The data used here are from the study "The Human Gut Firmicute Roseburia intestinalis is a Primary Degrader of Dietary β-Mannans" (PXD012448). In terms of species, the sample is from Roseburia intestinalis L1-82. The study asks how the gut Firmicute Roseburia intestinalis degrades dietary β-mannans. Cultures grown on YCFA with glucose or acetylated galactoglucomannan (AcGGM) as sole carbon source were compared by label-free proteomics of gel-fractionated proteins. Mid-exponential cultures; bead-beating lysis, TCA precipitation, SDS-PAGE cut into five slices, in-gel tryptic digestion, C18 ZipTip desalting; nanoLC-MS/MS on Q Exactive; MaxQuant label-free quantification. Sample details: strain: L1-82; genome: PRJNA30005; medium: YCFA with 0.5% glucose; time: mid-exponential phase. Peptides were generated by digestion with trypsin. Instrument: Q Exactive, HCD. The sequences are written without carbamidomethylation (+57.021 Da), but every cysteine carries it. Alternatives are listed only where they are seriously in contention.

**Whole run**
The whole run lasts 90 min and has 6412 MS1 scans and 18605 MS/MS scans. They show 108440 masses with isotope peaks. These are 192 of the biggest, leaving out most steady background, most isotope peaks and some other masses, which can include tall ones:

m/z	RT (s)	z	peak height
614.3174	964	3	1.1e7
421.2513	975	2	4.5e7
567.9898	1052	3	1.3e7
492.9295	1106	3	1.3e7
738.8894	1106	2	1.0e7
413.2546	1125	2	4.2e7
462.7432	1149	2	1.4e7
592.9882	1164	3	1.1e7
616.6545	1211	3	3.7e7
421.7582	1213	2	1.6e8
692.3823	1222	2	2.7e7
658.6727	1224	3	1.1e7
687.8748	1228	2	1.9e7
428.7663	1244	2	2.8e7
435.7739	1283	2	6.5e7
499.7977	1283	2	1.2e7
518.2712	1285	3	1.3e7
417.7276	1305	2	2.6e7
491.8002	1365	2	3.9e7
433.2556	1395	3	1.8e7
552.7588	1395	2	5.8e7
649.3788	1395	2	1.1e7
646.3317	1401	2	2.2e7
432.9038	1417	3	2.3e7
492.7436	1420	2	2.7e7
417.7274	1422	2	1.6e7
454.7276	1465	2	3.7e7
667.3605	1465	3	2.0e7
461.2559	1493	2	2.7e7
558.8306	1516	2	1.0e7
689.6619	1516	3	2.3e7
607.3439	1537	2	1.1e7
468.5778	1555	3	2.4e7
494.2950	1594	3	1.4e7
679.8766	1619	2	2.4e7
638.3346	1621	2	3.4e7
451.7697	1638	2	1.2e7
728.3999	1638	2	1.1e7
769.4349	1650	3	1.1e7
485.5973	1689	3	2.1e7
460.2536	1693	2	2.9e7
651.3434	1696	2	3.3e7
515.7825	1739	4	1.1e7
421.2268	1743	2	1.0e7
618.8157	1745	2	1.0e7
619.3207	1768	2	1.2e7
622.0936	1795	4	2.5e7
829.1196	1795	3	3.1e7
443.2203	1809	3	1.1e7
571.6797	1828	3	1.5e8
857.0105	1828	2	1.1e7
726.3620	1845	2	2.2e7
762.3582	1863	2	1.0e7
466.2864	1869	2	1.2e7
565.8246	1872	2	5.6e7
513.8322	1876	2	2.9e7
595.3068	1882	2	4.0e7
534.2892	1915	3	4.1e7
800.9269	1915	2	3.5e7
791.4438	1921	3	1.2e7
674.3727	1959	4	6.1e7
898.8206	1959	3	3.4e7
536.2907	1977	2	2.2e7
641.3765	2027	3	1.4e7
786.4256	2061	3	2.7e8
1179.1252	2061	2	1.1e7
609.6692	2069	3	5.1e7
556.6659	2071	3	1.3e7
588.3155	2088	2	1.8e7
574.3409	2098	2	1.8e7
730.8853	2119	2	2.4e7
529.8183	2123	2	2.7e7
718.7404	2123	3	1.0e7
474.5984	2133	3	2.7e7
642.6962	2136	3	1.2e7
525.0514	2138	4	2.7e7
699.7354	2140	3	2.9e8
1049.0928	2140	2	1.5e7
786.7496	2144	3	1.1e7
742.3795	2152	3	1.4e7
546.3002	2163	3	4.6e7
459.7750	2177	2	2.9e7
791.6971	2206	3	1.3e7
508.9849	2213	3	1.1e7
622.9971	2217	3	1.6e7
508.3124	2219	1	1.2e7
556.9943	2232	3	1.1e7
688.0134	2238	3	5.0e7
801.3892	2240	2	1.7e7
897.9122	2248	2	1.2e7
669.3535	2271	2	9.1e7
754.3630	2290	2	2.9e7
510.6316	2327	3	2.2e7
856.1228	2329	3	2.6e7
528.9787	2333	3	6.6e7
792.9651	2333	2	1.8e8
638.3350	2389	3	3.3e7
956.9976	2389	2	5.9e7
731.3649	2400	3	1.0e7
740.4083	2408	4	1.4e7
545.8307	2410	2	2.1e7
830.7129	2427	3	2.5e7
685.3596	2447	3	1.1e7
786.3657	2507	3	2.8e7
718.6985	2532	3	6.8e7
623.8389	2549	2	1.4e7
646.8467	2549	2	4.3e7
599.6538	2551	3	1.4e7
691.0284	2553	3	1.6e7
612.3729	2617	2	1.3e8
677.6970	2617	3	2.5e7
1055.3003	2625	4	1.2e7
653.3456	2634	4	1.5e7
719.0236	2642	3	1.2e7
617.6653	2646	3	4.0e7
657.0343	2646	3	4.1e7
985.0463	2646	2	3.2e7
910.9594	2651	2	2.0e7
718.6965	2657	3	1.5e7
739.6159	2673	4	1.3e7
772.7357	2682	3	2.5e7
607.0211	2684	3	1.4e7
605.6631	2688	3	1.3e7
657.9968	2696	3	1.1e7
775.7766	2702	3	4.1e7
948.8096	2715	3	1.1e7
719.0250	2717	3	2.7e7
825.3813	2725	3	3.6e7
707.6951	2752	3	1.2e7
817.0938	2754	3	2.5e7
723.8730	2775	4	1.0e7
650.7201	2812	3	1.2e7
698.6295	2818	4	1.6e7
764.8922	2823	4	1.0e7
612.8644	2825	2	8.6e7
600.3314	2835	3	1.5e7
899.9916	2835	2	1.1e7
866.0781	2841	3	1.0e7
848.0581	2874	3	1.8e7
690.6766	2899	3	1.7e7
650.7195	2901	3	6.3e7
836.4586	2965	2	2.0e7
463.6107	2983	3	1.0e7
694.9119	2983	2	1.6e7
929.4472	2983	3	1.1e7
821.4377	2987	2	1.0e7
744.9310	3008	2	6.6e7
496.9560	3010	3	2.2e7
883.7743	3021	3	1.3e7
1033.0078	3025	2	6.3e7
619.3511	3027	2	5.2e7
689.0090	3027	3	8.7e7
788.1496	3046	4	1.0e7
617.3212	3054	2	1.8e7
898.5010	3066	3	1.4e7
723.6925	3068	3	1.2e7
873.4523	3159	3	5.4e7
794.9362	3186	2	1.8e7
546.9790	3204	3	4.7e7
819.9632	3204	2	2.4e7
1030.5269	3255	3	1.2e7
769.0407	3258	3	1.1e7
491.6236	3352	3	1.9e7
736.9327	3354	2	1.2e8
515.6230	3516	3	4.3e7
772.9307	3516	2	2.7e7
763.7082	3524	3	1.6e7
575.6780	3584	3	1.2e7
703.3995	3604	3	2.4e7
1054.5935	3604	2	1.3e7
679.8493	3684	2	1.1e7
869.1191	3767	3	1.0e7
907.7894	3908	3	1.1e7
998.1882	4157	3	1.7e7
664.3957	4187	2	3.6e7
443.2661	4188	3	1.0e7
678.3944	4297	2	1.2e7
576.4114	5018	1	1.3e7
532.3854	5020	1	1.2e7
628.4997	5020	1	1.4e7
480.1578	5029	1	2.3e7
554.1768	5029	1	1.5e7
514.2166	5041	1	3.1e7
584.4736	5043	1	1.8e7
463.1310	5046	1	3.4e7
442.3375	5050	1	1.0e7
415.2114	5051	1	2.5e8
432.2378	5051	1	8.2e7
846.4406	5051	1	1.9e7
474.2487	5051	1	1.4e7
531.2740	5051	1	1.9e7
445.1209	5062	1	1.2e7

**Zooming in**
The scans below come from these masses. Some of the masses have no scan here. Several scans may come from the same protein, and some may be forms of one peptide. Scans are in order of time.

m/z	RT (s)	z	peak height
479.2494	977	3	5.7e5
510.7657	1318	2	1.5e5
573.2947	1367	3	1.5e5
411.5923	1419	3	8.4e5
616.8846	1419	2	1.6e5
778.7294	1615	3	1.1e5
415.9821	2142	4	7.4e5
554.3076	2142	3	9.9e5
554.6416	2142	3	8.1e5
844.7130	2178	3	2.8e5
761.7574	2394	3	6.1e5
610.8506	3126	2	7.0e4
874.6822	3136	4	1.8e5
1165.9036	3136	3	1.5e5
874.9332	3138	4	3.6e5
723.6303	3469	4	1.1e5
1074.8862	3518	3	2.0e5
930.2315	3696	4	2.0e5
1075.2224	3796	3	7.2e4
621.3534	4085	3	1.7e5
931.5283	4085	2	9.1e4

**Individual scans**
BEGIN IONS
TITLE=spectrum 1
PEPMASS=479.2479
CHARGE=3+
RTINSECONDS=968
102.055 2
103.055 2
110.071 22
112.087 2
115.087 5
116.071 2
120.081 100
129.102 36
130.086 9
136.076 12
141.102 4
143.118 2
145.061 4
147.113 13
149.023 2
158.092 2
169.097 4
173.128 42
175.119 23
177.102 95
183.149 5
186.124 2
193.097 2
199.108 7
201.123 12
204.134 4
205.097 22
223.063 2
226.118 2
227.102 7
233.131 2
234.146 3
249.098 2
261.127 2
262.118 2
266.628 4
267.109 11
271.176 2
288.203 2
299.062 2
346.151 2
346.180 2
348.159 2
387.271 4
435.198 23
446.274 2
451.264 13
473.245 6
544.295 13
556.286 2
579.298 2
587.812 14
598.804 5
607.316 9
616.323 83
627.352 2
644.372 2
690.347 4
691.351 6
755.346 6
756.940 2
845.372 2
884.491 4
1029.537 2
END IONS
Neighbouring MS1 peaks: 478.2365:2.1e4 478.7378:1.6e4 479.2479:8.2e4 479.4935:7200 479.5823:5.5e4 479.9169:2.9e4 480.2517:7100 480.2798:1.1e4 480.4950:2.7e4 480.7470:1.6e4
Marked peaks:
m/z 102.055: immonium E
m/z 112.087: immonium R-NH3
m/z 120.081: immonium F
m/z 145.061: internal GS
m/z 158.092: y1-NH3
m/z 175.119: y1
m/z 177.102: a2
m/z 205.097: b2
m/z 262.118: b3
m/z 271.176: y2-NH3
m/z 288.203: y2
m/z 387.271: y3
m/z 451.264: y7 2+
m/z 473.245: prec-H2O 3+
m/z 544.295: y9 2+
m/z 579.298: y10-NH3 2+
m/z 587.812: y10 2+
m/z 607.316: y11-H2O 2+
m/z 616.323: y11 2+
m/z 627.352: y5-NH3
m/z 644.372: y5
m/z 884.491: y7-NH3
Possible peptides:
  GFGSGETRQEVLR, 99%
From: ABC transporter, ATP-binding protein (bceA, C7GAL2)

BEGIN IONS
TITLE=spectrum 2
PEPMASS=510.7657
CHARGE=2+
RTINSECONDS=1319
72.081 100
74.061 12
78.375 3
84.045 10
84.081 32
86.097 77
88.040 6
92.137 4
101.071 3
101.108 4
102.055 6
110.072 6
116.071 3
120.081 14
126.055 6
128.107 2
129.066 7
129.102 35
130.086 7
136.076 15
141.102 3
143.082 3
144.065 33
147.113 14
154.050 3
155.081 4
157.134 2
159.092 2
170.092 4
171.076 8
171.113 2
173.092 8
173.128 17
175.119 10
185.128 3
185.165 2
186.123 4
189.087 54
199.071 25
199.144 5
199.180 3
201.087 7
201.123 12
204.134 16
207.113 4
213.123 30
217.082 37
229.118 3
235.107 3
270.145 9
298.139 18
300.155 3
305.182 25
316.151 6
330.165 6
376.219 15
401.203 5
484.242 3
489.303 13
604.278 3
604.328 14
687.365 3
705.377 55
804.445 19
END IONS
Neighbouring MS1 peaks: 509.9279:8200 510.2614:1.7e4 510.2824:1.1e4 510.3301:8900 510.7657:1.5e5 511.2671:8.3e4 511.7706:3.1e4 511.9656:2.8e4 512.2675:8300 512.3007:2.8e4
Marked peaks:
m/z 72.081: immonium V
m/z 74.061: immonium T
m/z 84.081: immonium K-NH3
m/z 86.097: immonium L/I
m/z 88.040: a1
m/z 101.108: immonium K
m/z 129.102: y1-H2O
m/z 130.086: y1-NH3
m/z 147.113: y1
m/z 155.081: internal AT-H2O
m/z 157.134: internal LA-CO
m/z 173.092: internal AT
m/z 173.128: internal TV-CO
m/z 185.128: internal LA
m/z 186.123: y2-H2O
m/z 189.087: a2
m/z 199.071: b2-H2O
m/z 201.123: internal TV
m/z 204.134: y2
m/z 217.082: b2
m/z 229.118: internal DL
m/z 298.139: b3-H2O
m/z 300.155: internal DLA
m/z 305.182: y3
m/z 316.151: b3
m/z 330.165: internal TDL
m/z 376.219: y4
m/z 401.203: internal TDLA
m/z 489.303: y5
m/z 604.328: y6
m/z 687.365: y7-H2O
m/z 705.377: y7
m/z 804.445: y8
Possible peptides:
  DTVTDLATGK, 99%
From: Phosphoglucomutase (pgcA_2, C7G8F2)

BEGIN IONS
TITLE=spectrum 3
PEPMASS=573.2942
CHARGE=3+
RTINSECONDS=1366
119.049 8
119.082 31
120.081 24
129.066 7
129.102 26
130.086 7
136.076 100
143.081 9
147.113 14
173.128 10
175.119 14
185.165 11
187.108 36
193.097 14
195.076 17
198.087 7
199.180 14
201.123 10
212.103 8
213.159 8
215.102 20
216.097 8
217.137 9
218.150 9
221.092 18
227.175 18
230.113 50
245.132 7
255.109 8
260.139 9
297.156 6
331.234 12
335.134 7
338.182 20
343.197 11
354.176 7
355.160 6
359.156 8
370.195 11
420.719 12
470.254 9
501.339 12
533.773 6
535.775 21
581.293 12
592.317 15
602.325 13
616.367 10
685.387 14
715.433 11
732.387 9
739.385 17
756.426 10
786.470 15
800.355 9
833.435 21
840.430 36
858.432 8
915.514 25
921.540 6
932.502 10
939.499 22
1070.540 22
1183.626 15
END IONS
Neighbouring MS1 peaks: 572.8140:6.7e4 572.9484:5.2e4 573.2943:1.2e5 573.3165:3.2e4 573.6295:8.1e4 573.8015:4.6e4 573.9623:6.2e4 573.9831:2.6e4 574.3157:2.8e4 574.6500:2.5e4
Marked peaks:
m/z 136.076: immonium Y
m/z 175.119: y1
m/z 193.097: a2
m/z 221.092: b2
m/z 335.134: b3
m/z 338.182: internal VTH
m/z 370.195: y6 2+
m/z 420.719: y7 2+
m/z 470.254: y8 2+
m/z 535.775: y9 2+
m/z 592.317: y10 2+
m/z 602.325: y5
m/z 739.385: y6
m/z 840.430: y7
m/z 939.499: y8
m/z 1070.540: y9
m/z 1183.626: y10
Possible peptides:
  YGNTVIMVTHNEAIR, 99%
From: ABC transporter, ATP-binding protein (bceA, C7GAL2)

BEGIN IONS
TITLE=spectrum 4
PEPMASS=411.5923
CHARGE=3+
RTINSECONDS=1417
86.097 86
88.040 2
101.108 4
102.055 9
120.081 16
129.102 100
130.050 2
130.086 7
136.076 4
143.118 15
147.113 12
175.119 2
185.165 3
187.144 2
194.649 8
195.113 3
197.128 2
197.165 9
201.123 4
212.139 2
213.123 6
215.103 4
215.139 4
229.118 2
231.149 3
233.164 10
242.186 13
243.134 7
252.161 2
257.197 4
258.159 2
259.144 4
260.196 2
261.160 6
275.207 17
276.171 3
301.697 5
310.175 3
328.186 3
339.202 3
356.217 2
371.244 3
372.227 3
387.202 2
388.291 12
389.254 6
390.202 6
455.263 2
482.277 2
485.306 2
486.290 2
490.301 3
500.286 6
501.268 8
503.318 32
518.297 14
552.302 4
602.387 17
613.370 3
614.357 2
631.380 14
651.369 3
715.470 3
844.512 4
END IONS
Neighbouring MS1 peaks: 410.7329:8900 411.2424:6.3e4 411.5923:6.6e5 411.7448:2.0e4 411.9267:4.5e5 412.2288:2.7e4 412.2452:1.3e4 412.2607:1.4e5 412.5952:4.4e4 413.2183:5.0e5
Marked peaks:
m/z 86.097: immonium L/I
m/z 88.040: immonium D
m/z 101.108: a1
m/z 102.055: immonium E
m/z 120.081: immonium F
m/z 129.102: y1-H2O
m/z 130.086: y1-NH3
m/z 147.113: y1
m/z 194.649: y3 2+
m/z 201.123: internal DL-CO
m/z 215.103: internal VD
m/z 215.139: internal LE-CO
m/z 229.118: internal DL
m/z 233.164: internal FL-CO
m/z 242.186: internal LK
m/z 243.134: internal LE
m/z 252.161: y4 2+
m/z 257.197: y2-H2O
m/z 258.159: b2-H2O
m/z 259.144: b2-NH3
m/z 261.160: internal FL
m/z 275.207: y2
m/z 276.171: b2
m/z 301.697: y5 2+
m/z 328.186: internal IVD
m/z 356.217: internal LEI
m/z 371.244: b3-H2O
m/z 372.227: b3-NH3
m/z 388.291: y3
m/z 389.254: b3
m/z 390.202: internal FLE
m/z 485.306: y4-H2O
m/z 486.290: y4-NH3
m/z 490.301: a4
m/z 500.286: b4-H2O
m/z 501.268: b4-NH3
m/z 503.318: y4
m/z 518.297: b4
m/z 602.387: y5
m/z 613.370: b5-H2O
m/z 614.357: b5-NH3
m/z 631.380: b5
m/z 715.470: y6
m/z 844.512: y7
Possible peptides:
  KFLEIVDLKK, 99%
From: ABC transporter, ATP-binding protein (bceA, C7GAL2)

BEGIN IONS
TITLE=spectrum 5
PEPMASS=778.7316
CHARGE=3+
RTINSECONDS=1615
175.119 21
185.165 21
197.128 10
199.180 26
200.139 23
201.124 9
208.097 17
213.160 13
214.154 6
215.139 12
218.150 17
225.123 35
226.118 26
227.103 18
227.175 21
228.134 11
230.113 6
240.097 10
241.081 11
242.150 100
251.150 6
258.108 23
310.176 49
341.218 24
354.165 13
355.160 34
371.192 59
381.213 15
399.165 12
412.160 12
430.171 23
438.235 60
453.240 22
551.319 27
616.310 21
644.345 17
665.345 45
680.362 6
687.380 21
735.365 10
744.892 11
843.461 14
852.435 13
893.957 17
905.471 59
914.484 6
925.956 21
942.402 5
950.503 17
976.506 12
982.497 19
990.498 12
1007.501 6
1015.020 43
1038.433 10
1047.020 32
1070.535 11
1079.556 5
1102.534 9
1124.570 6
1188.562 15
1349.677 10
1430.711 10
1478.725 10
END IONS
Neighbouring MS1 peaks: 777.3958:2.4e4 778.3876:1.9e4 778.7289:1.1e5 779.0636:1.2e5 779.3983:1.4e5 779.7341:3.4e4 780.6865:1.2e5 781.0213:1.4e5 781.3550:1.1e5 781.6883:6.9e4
Marked peaks:
m/z 197.128: internal TL-H2O
m/z 214.154: a2
m/z 215.139: internal TL
m/z 225.123: b2-NH3
m/z 226.118: internal PQ
m/z 230.113: internal QE-CO
m/z 240.097: internal QE-H2O
m/z 242.150: b2
m/z 258.108: internal QE
m/z 310.176: y2
m/z 354.165: b3-NH3
m/z 355.160: internal PQE
m/z 371.192: b3
m/z 381.213: y3
m/z 438.235: y4
m/z 453.240: y8 2+
m/z 551.319: y5
m/z 680.362: y6
m/z 744.892: y13 2+
m/z 852.435: y15 2+
m/z 893.957: y16-CH4SO 2+
m/z 905.471: y8
m/z 925.956: y16 2+
m/z 950.503: y17-CH4SO 2+
m/z 976.506: y9
m/z 982.497: y17 2+
m/z 1015.020: y18-CH4SO 2+
m/z 1047.020: y18 2+
m/z 1102.534: y19-NH3 2+
Possible peptides:
  IQEIM(ox)NTLRDQAPQEIGAYK, 99%
From: Phosphoglucomutase (pgcA_2, C7G8F2)

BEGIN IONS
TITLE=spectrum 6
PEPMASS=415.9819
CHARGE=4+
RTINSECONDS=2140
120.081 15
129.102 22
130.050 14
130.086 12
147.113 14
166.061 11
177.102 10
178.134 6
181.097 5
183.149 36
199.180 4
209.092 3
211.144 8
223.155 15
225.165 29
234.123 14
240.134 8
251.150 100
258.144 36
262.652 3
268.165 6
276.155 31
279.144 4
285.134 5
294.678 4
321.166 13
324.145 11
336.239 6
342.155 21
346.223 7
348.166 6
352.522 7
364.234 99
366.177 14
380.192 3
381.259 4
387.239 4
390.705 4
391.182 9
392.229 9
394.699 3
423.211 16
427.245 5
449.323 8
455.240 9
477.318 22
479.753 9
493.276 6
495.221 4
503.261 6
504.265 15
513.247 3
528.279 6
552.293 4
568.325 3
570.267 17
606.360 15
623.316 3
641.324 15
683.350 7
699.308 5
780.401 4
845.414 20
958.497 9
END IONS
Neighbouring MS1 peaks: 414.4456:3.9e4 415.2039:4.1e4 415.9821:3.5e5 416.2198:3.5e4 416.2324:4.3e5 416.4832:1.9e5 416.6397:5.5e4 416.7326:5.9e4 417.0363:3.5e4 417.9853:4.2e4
Marked peaks:
m/z 120.081: immonium F
m/z 129.102: y1-H2O
m/z 130.086: y1-NH3
m/z 147.113: y1
m/z 183.149: internal PL-CO
m/z 211.144: internal PL
m/z 223.155: a2
m/z 251.150: b2
m/z 258.144: y2-H2O
m/z 268.165: internal PLG
m/z 276.155: y2
m/z 285.134: internal FH
m/z 294.678: b5-H2O 2+
m/z 321.166: y5 2+
m/z 336.239: a3
m/z 342.155: internal GFH
m/z 346.223: b3-H2O
m/z 352.522: y9 3+
m/z 364.234: b3
m/z 366.177: internal HLD
m/z 391.182: y3
m/z 394.699: y6 2+
m/z 423.211: y7 2+
m/z 449.323: a4
m/z 455.240: internal LGFH
m/z 477.318: b4
m/z 479.753: y8 2+
m/z 493.276: internal HLIE
m/z 495.221: internal HLDE
m/z 504.265: y4
m/z 513.247: internal FHLD
m/z 528.279: y9 2+
m/z 552.293: internal PLGFH
m/z 606.360: b5
m/z 623.316: y5-H2O
m/z 641.324: y5
m/z 845.414: y7
m/z 958.497: y8
Possible peptides:
  LHLIEPLGFHLDEK, 99%
From: Putative tRNA (cytidine(34)-2'-O)-methyltransferase (ROSINTL182_06226, C7G8K0)

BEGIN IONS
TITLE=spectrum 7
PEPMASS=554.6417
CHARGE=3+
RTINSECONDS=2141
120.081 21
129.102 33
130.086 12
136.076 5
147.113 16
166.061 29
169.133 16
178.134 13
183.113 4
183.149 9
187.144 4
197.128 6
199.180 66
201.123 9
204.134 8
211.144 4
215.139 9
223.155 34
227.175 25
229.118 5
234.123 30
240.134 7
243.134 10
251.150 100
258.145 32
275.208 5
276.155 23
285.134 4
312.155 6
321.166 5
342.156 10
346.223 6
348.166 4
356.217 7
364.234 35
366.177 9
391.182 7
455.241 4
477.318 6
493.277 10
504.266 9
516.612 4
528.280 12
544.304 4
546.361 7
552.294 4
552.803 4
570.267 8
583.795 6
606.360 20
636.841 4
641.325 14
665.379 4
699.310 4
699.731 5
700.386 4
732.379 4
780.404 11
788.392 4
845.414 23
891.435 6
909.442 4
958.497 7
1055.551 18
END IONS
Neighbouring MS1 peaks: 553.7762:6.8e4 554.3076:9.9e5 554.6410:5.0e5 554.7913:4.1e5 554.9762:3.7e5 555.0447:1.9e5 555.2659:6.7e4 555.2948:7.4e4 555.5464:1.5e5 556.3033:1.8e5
Marked peaks:
m/z 120.081: immonium F
m/z 129.102: y1-H2O
m/z 130.086: y1-NH3
m/z 147.113: y1
m/z 183.149: internal PL-CO
m/z 199.180: internal LI-CO
m/z 201.123: internal LD-CO
m/z 211.144: internal PL
m/z 215.139: internal IE-CO
m/z 223.155: a2
m/z 227.175: internal LI
m/z 229.118: internal LD
m/z 243.134: internal IE
m/z 251.150: b2
m/z 258.145: y2-H2O
m/z 276.155: y2
m/z 285.134: internal FH
m/z 321.166: y5 2+
m/z 342.156: internal GFH
m/z 346.223: b3-H2O
m/z 356.217: internal LIE
m/z 364.234: b3
m/z 366.177: internal HLD
m/z 391.182: y3
m/z 455.241: internal LGFH
m/z 477.318: b4
m/z 493.277: internal HLIE
m/z 504.266: y4
m/z 516.612: y13 3+
m/z 528.280: y9 2+
m/z 552.294: internal PLGFH
m/z 583.795: y10-H2O 2+
m/z 606.360: b5
m/z 641.325: y5
m/z 665.379: internal PLGFHL
m/z 788.392: y6
m/z 845.414: y7
m/z 958.497: y8
m/z 1055.551: y9
Possible peptides:
  LHLIEPLGFHLDEK via the M+1 peak, 99%
From: Putative tRNA (cytidine(34)-2'-O)-methyltransferase (ROSINTL182_06226, C7G8K0)

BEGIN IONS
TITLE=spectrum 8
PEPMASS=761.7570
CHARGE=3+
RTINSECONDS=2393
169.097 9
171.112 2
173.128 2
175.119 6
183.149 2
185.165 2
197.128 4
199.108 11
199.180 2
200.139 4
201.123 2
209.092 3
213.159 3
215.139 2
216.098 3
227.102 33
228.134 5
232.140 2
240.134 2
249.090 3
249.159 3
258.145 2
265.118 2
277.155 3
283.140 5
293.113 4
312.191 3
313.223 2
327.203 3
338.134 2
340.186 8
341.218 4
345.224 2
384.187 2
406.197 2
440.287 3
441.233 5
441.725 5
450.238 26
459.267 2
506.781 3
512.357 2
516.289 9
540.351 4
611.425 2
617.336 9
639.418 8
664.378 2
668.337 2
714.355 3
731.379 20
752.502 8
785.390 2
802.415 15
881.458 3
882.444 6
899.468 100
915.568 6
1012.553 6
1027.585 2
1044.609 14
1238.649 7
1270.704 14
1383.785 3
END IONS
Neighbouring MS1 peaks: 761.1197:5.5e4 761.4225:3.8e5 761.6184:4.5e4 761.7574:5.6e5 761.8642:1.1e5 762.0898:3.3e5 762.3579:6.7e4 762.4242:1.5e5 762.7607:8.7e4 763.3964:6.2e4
Marked peaks:
m/z 169.097: internal PA
m/z 171.112: internal IG
m/z 175.119: y1
m/z 185.165: internal IV-CO
m/z 199.108: internal EP-CO
m/z 200.139: b2
m/z 209.092: internal EP-H2O
m/z 213.159: internal IV
m/z 216.098: internal NT
m/z 227.102: internal EP
m/z 228.134: internal LN
m/z 232.140: y2
m/z 249.159: internal LY-CO
m/z 265.118: internal YE-CO
m/z 277.155: internal LY
m/z 283.140: internal PAN
m/z 293.113: internal YE
m/z 313.223: b3
m/z 327.203: internal NIV
m/z 340.186: internal PEI
m/z 341.218: internal LNI
m/z 345.224: y3
m/z 384.187: internal PANT
m/z 406.197: internal LYE
m/z 440.287: internal LNIV
m/z 441.233: y9-H2O 2+
m/z 441.725: y9-NH3 2+
m/z 450.238: y9 2+
m/z 459.267: y4
m/z 506.781: y10 2+
m/z 512.357: a5
m/z 516.289: y5
m/z 540.351: b5
m/z 611.425: a6
m/z 617.336: y6
m/z 639.418: b6
m/z 714.355: y7-NH3
m/z 731.379: y7
m/z 752.502: b7
m/z 785.390: y8-NH3
m/z 802.415: y8
m/z 881.458: y9-H2O
m/z 882.444: y9-NH3
m/z 899.468: y9
m/z 915.568: b8
m/z 1012.553: y10
m/z 1027.585: b9-NH3
m/z 1044.609: b9
m/z 1238.649: y12
m/z 1270.704: b11
m/z 1383.785: b12
Possible peptides:
  AKLNIVLYEPEIPANTGNIGR via the M+1 peak, 99%
From: Putative tRNA (cytidine(34)-2'-O)-methyltransferase (ROSINTL182_06226, C7G8K0)

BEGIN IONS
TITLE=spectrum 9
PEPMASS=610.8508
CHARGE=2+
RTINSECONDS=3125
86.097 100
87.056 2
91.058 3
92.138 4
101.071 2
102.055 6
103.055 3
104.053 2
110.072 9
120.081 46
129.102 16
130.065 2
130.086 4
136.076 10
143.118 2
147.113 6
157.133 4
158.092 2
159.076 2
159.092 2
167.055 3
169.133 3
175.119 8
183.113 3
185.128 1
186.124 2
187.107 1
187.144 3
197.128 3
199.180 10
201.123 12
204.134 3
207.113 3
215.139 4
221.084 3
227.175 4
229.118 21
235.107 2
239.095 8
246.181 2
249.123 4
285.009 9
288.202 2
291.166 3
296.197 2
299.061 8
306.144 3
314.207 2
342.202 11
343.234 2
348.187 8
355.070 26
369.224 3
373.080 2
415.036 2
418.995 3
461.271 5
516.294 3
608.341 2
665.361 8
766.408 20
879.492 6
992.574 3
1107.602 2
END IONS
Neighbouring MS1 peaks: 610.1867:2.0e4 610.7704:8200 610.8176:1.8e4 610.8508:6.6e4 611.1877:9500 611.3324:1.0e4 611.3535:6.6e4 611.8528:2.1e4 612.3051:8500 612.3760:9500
Marked peaks:
m/z 86.097: immonium L/I
m/z 120.081: immonium F
m/z 129.102: y1-H2O
m/z 130.086: y1-NH3
m/z 147.113: y1
m/z 159.076: internal TG
m/z 186.124: y2-H2O
m/z 187.107: y2-NH3
m/z 187.144: internal IT-CO
m/z 197.128: internal IT-H2O
m/z 199.180: internal LI-CO
m/z 201.123: a2
m/z 204.134: y2
m/z 215.139: internal IT
m/z 227.175: internal LI
m/z 229.118: b2
m/z 291.166: y3
m/z 306.144: internal TGF
m/z 314.207: a3
m/z 342.202: b3
m/z 348.187: y4
m/z 461.271: y5
m/z 608.341: y6
m/z 665.361: y7
m/z 766.408: y8
m/z 879.492: y9
m/z 992.574: y10
m/z 1107.602: y11
Possible peptides:
  IDLITGFLGSGK, 99%
From: CobW/P47K family protein (yeiR_1, C7GF73)

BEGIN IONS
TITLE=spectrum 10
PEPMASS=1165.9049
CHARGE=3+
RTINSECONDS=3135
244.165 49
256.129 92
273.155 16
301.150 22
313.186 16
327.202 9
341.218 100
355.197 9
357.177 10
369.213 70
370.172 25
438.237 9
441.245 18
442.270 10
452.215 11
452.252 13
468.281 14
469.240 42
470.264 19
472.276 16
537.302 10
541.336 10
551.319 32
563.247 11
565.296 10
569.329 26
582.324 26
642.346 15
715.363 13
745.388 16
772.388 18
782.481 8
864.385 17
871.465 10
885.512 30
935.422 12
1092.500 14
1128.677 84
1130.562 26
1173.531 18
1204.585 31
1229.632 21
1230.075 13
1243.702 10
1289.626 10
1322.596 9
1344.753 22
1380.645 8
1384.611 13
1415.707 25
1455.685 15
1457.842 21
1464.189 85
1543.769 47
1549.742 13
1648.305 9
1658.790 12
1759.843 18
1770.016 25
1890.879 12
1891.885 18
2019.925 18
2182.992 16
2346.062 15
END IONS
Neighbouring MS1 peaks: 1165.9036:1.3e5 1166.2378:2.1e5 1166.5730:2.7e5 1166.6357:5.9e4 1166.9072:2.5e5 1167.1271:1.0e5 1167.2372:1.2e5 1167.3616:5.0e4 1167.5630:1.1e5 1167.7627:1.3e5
Marked peaks:
m/z 244.165: y2
m/z 256.129: internal PTG
m/z 301.150: internal SNV
m/z 327.202: internal NVL
m/z 355.197: y3-H2O
m/z 357.177: internal TPTG
m/z 369.213: internal PTGL
m/z 370.172: internal PASN
m/z 438.237: b5-H2O
m/z 469.240: internal PASNV
m/z 537.302: internal PTGLPA
m/z 541.336: a6
m/z 551.319: b6-H2O
m/z 569.329: b6
m/z 582.324: internal PASNVL
m/z 715.363: y7
m/z 772.388: y14 2+
m/z 871.465: y8
m/z 1130.562: y10
m/z 1173.531: y20 2+
m/z 1229.632: y11
m/z 1230.075: y21 2+
m/z 1415.707: y12
m/z 1455.685: y26-NH3 2+
m/z 1464.189: y26 2+
m/z 1543.769: y14
m/z 1648.305: y30 2+
m/z 1658.790: y15
m/z 1759.843: y16
m/z 1890.879: y17
m/z 1891.885: y17 iso1
m/z 2019.925: y18
m/z 2182.992: y19
m/z 2346.062: y20
Possible peptides:
  VTPTGLPASNVLYYEMTDGAWVCVRPSGTEPK, 99%
From: Phosphoglucomutase (pgcA_2, C7G8F2)

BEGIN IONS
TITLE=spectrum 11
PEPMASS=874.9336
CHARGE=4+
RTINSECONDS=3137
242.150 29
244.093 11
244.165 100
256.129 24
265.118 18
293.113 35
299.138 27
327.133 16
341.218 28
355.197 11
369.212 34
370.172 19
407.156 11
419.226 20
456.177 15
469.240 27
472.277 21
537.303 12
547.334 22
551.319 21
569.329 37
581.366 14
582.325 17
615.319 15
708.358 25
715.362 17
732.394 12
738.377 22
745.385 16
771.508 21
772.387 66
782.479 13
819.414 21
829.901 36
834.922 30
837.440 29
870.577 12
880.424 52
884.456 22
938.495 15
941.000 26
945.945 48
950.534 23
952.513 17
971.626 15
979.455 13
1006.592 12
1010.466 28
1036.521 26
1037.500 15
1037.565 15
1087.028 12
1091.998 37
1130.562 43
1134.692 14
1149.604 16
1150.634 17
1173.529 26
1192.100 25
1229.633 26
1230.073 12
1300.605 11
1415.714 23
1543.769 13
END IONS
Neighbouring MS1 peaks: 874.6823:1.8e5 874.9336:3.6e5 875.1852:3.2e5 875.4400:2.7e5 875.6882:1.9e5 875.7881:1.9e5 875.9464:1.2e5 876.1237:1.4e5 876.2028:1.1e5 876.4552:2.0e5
Marked peaks:
m/z 244.093: internal DGA
m/z 244.165: y2
m/z 256.129: internal PTG
m/z 265.118: internal YE-CO
m/z 293.113: internal YE
m/z 299.138: internal YY-CO
m/z 327.133: internal YY
m/z 355.197: y3-H2O
m/z 369.212: internal PTGL
m/z 370.172: internal PASN
m/z 456.177: internal YYE
m/z 469.240: internal PASNV
m/z 537.303: internal PTGLPA
m/z 551.319: b6-H2O
m/z 569.329: b6
m/z 582.325: internal PASNVL
m/z 615.319: y11 2+
m/z 708.358: y12 2+
m/z 715.362: y7
m/z 772.387: y14 2+
m/z 829.901: y15 2+
m/z 880.424: y16 2+
m/z 938.495: b10
m/z 945.945: y17 2+
m/z 952.513: y9-H2O
m/z 1010.466: y18 2+
m/z 1037.565: b11
m/z 1091.998: y19 2+
m/z 1130.562: y10
m/z 1173.529: y20 2+
m/z 1229.633: y11
m/z 1230.073: y21 2+
m/z 1415.714: y12
m/z 1543.769: y14
Possible peptides:
  VTPTGLPASNVLYYEMTDGAWVCVRPSGTEPK via the M+1 peak, 90%
From: Phosphoglucomutase (pgcA_2, C7G8F2)

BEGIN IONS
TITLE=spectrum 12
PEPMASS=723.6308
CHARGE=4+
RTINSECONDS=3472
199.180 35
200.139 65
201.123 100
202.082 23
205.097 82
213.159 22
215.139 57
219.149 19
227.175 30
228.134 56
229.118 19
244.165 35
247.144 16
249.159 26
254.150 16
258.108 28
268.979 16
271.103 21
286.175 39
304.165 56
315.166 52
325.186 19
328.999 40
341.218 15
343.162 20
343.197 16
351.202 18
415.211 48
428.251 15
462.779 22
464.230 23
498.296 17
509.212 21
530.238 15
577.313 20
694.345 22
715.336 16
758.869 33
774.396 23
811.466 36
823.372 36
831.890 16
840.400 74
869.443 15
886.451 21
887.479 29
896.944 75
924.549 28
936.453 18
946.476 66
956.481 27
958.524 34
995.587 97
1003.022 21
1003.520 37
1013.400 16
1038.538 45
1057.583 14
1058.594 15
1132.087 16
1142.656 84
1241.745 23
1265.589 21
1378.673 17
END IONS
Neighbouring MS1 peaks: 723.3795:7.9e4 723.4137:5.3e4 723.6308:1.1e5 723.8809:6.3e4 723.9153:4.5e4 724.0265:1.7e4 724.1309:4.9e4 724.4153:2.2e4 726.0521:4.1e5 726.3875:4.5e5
Marked peaks:
m/z 201.123: b2
m/z 315.166: b3
m/z 341.218: internal LNL
m/z 415.211: y3
m/z 428.251: b4
m/z 530.238: y4
m/z 694.345: y11 2+
m/z 758.869: y12 2+
m/z 831.890: y13-NH3 2+
m/z 840.400: y13 2+
m/z 869.443: b9-NH3
m/z 896.944: y14 2+
m/z 946.476: y15 2+
m/z 1003.022: y16 2+
m/z 1003.520: y16 2+ iso1
m/z 1038.538: y17 2+
Possible peptides:
  SLNLSNSVAIVLYEALRQNQFDHMK via the M+1 peak, 98%
From: Putative tRNA (cytidine(34)-2'-O)-methyltransferase (ROSINTL182_06226, C7G8K0)

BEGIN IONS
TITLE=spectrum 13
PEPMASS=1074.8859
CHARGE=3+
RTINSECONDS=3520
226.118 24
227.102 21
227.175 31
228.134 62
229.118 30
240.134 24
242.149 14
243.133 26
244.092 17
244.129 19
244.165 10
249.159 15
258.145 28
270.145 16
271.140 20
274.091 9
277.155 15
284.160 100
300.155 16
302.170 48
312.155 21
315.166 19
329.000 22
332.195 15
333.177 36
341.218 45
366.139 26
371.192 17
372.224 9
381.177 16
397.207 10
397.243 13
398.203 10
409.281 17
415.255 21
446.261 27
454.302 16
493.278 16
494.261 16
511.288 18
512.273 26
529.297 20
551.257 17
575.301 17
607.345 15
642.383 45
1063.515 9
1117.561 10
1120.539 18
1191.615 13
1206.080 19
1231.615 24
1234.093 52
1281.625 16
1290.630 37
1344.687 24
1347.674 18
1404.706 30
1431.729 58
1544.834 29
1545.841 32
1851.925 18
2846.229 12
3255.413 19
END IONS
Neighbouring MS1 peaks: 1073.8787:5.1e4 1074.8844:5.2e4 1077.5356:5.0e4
Marked peaks:
m/z 227.175: internal LL
m/z 228.134: internal LN
m/z 229.118: internal ID
m/z 243.133: internal LE
m/z 244.129: internal DK
m/z 249.159: internal YI-CO
m/z 258.145: y2-H2O
m/z 277.155: internal YI
m/z 284.160: b3-H2O
m/z 300.155: internal ELG
m/z 302.170: b3
m/z 315.166: y3-H2O
m/z 333.177: y3
m/z 341.218: internal LLN
m/z 397.243: b4-H2O
m/z 415.255: b4
m/z 446.261: y4
m/z 454.302: internal LLNI
m/z 511.288: b5-H2O
m/z 512.273: b5-NH3
m/z 529.297: b5
m/z 575.301: y5
m/z 642.383: b6
m/z 1117.561: y10
m/z 1120.539: y21 2+
m/z 1231.615: y11
m/z 1234.093: y24 2+
m/z 1281.625: y25-H2O 2+
m/z 1290.630: y25 2+
m/z 1344.687: y12
m/z 1431.729: y13
m/z 1851.925: y17
Possible peptides:
  STLLNIIGGIDSADSGYISINGDKLEELGEK via the M+1 peak, 99%
From: ABC transporter, ATP-binding protein (bceA, C7GAL2)

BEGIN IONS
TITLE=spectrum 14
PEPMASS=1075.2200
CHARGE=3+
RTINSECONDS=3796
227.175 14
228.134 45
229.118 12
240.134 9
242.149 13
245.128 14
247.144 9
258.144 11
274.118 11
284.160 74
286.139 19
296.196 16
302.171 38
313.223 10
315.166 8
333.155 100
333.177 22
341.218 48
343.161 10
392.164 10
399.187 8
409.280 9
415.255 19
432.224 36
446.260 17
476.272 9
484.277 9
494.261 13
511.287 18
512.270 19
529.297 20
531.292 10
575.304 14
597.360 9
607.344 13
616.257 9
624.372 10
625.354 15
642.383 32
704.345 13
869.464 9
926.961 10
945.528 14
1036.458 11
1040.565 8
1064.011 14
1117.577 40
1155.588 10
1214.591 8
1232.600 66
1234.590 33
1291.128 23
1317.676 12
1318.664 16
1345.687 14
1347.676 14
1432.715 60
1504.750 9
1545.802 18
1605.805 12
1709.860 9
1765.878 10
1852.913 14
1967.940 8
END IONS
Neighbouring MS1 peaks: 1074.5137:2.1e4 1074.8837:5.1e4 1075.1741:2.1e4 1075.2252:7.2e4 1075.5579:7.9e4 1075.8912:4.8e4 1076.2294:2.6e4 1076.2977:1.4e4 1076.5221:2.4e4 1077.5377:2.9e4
Marked peaks:
m/z 227.175: internal LL
m/z 228.134: internal LN
m/z 229.118: internal ID
m/z 258.144: y2-H2O
m/z 284.160: b3-H2O
m/z 286.139: internal GID
m/z 302.171: b3
m/z 315.166: y3-H2O
m/z 333.177: y3
m/z 341.218: internal LLN
m/z 343.161: internal GGID
m/z 415.255: b4
m/z 446.260: y4
m/z 511.287: b5-H2O
m/z 512.270: b5-NH3
m/z 529.297: b5
m/z 575.304: y5
m/z 624.372: b6-H2O
m/z 625.354: b6-NH3
m/z 642.383: b6
m/z 704.345: y6
m/z 926.961: y17 2+
m/z 945.528: y8
m/z 1117.577: y10
m/z 1214.591: y11-H2O
m/z 1232.600: y11
m/z 1234.590: y24 2+
m/z 1291.128: y25 2+
m/z 1345.687: y12
m/z 1347.676: y26 2+
m/z 1432.715: y13
m/z 1545.802: y14
m/z 1765.878: y16
m/z 1852.913: y17
m/z 1967.940: y18
Possible peptides:
  STLLNIIGGIDSADSGYISIN(deam)GDKLEELGEK via the M+1 peak, 90%
From: ABC transporter, ATP-binding protein (bceA, C7GAL2)

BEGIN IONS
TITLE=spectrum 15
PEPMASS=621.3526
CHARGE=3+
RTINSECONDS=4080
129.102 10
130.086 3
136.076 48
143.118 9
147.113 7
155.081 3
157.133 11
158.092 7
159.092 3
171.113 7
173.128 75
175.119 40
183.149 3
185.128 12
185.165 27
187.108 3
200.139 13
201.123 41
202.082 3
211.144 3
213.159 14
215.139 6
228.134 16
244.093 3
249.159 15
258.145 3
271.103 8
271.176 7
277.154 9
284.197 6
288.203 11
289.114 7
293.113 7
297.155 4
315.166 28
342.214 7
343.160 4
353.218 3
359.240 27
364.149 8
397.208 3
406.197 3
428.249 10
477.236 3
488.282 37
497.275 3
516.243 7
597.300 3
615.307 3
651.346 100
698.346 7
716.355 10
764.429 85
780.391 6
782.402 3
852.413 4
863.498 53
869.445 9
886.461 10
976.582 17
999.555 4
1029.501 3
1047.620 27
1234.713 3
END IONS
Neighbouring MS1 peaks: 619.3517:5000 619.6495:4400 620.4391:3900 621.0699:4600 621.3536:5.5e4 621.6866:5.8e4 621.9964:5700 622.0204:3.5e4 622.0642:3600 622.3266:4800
Marked peaks:
m/z 136.076: immonium Y
m/z 143.118: internal VA-CO
m/z 157.133: internal AI-CO
m/z 158.092: y1-NH3
m/z 171.113: internal VA
m/z 173.128: a2
m/z 175.119: y1
m/z 185.128: internal AI
m/z 185.165: internal IV-CO
m/z 187.108: internal SV
m/z 200.139: internal LN-CO
m/z 201.123: b2
m/z 202.082: internal SN
m/z 213.159: internal IV
m/z 228.134: internal LN
m/z 249.159: internal LY-CO
m/z 258.145: internal SVA
m/z 271.103: internal SNS-H2O
m/z 271.176: y2-NH3
m/z 277.154: internal LY
m/z 284.197: internal VAI
m/z 288.203: y2
m/z 289.114: internal SNS
m/z 293.113: internal YE
m/z 297.155: b3-H2O
m/z 315.166: b3
m/z 342.214: y3-NH3
m/z 359.240: y3
m/z 364.149: internal YEA
m/z 406.197: internal LYE
m/z 428.249: b4
m/z 477.236: internal LYEA
m/z 488.282: y4
m/z 497.275: b5-H2O
m/z 651.346: y5
m/z 698.346: b7-H2O
m/z 716.355: b7
m/z 764.429: y6
m/z 863.498: y7
m/z 886.461: b9
m/z 976.582: y8
m/z 999.555: b10
m/z 1047.620: y9
Possible peptides:
  SLNLSNSVAIVLYEALR, 99%
From: Putative tRNA (cytidine(34)-2'-O)-methyltransferase (ROSINTL182_06226, C7G8K0)

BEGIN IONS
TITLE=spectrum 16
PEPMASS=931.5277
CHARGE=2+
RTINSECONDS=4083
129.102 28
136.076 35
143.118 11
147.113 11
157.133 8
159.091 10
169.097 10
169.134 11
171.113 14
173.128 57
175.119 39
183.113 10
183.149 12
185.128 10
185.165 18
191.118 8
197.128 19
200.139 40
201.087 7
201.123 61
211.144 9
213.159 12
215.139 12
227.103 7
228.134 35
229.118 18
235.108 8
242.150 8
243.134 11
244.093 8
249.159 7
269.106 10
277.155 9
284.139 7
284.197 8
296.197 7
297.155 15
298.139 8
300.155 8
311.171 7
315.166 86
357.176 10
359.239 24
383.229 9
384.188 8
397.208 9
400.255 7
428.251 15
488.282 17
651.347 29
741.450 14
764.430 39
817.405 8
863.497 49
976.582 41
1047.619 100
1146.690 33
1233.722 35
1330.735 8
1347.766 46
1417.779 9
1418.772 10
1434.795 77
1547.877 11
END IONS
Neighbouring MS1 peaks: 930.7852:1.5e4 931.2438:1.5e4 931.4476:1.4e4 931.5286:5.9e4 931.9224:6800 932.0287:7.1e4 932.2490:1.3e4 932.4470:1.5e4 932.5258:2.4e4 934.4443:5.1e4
The same neutral mass as scan 15, in a different charge state and at about the same time. The peaks in common include that scan's y1, y3, y4, y5, y6, y7, y8 and y9.
Marked peaks:
m/z 136.076: immonium Y
m/z 143.118: internal VA-CO
m/z 157.133: internal AI-CO
m/z 171.113: internal VA
m/z 173.128: a2
m/z 175.119: y1
m/z 183.113: b2-H2O
m/z 185.128: internal AI
m/z 185.165: internal IV-CO
m/z 200.139: internal LN-CO
m/z 201.087: internal EA
m/z 201.123: b2
m/z 213.159: internal IV
m/z 228.134: internal LN
m/z 249.159: internal LY-CO
m/z 277.155: internal LY
m/z 284.197: internal VAI
m/z 297.155: b3-H2O
m/z 298.139: b3-NH3
m/z 315.166: b3
m/z 359.239: y3
m/z 400.255: a4
m/z 428.251: b4
m/z 488.282: y4
m/z 651.347: y5
m/z 764.430: y6
m/z 863.497: y7
m/z 976.582: y8
m/z 1047.619: y9
m/z 1146.690: y10
m/z 1233.722: y11
m/z 1330.735: y12-NH3
m/z 1347.766: y12
m/z 1417.779: y13-NH3
m/z 1418.772: y13-NH3 iso1
m/z 1434.795: y13
m/z 1547.877: y14
Possible peptides:
  SLNLSNSVAIVLYEALR, 99%
From: Putative tRNA (cytidine(34)-2'-O)-methyltransferase (ROSINTL182_06226, C7G8K0)

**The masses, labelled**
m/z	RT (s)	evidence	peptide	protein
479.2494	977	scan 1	GFGSGETRQEVLR	bceA
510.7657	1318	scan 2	DTVTDLATGK	Phosphoglucomutase (C7G8F2)
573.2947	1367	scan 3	YGNTVIMVTHNEAIR	bceA
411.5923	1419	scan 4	KFLEIVDLKK	bceA
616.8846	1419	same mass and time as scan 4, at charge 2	KFLEIVDLKK	bceA
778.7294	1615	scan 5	IQEIM(ox)NTLRDQAPQEIGAYK	Phosphoglucomutase (C7G8F2)
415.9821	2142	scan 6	LHLIEPLGFHLDEK	Putative tRNA (cytidine(34)-2'-O)-methyltransferase (C7G8K0)
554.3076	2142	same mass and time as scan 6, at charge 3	LHLIEPLGFHLDEK	Putative tRNA (cytidine(34)-2'-O)-methyltransferase (C7G8K0)
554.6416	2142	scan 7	LHLIEPLGFHLDEK via the M+1 peak	Putative tRNA (cytidine(34)-2'-O)-methyltransferase (C7G8K0)
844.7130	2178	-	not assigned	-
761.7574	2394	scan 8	AKLNIVLYEPEIPANTGNIGR via the M+1 peak	Putative tRNA (cytidine(34)-2'-O)-methyltransferase (C7G8K0)
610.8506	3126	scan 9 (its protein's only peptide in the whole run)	IDLITGFLGSGK	CobW/P47K family protein (C7GF73) (rests on one peptide)
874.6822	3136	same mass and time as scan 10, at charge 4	VTPTGLPASNVLYYEMTDGAWVCVRPSGTEPK	Phosphoglucomutase (C7G8F2)
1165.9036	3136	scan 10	VTPTGLPASNVLYYEMTDGAWVCVRPSGTEPK	Phosphoglucomutase (C7G8F2)
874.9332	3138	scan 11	VTPTGLPASNVLYYEMTDGAWVCVRPSGTEPK via the M+1 peak	Phosphoglucomutase (C7G8F2)
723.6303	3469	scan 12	SLNLSNSVAIVLYEALRQNQFDHMK via the M+1 peak	Putative tRNA (cytidine(34)-2'-O)-methyltransferase (C7G8K0)
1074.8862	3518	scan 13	STLLNIIGGIDSADSGYISINGDKLEELGEK via the M+1 peak	bceA
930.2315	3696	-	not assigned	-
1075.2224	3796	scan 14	STLLNIIGGIDSADSGYISIN(deam)GDKLEELGEK via the M+1 peak	bceA
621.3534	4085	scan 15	SLNLSNSVAIVLYEALR	Putative tRNA (cytidine(34)-2'-O)-methyltransferase (C7G8K0)
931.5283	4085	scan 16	SLNLSNSVAIVLYEALR	Putative tRNA (cytidine(34)-2'-O)-methyltransferase (C7G8K0)

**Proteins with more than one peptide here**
- Scans 1, 3, 4, 13 and 14: 4 peptides of ABC transporter, ATP-binding protein (bceA, C7GAL2). These scans cover residues 7-29, 52-82 and 193-207 of its 238 residues.
- Scans 2, 5, 10 and 11: 3 peptides of Phosphoglucomutase (pgcA_2, C7G8F2). These scans cover residues 474-493 and 503-544 of its 578 residues.
- Scans 6, 7, 8, 12, 15 and 16: 4 peptides of Putative tRNA (cytidine(34)-2'-O)-methyltransferase (ROSINTL182_06226, C7G8K0). These scans cover residues 6-26, 35-48 and 135-159 of its 171 residues.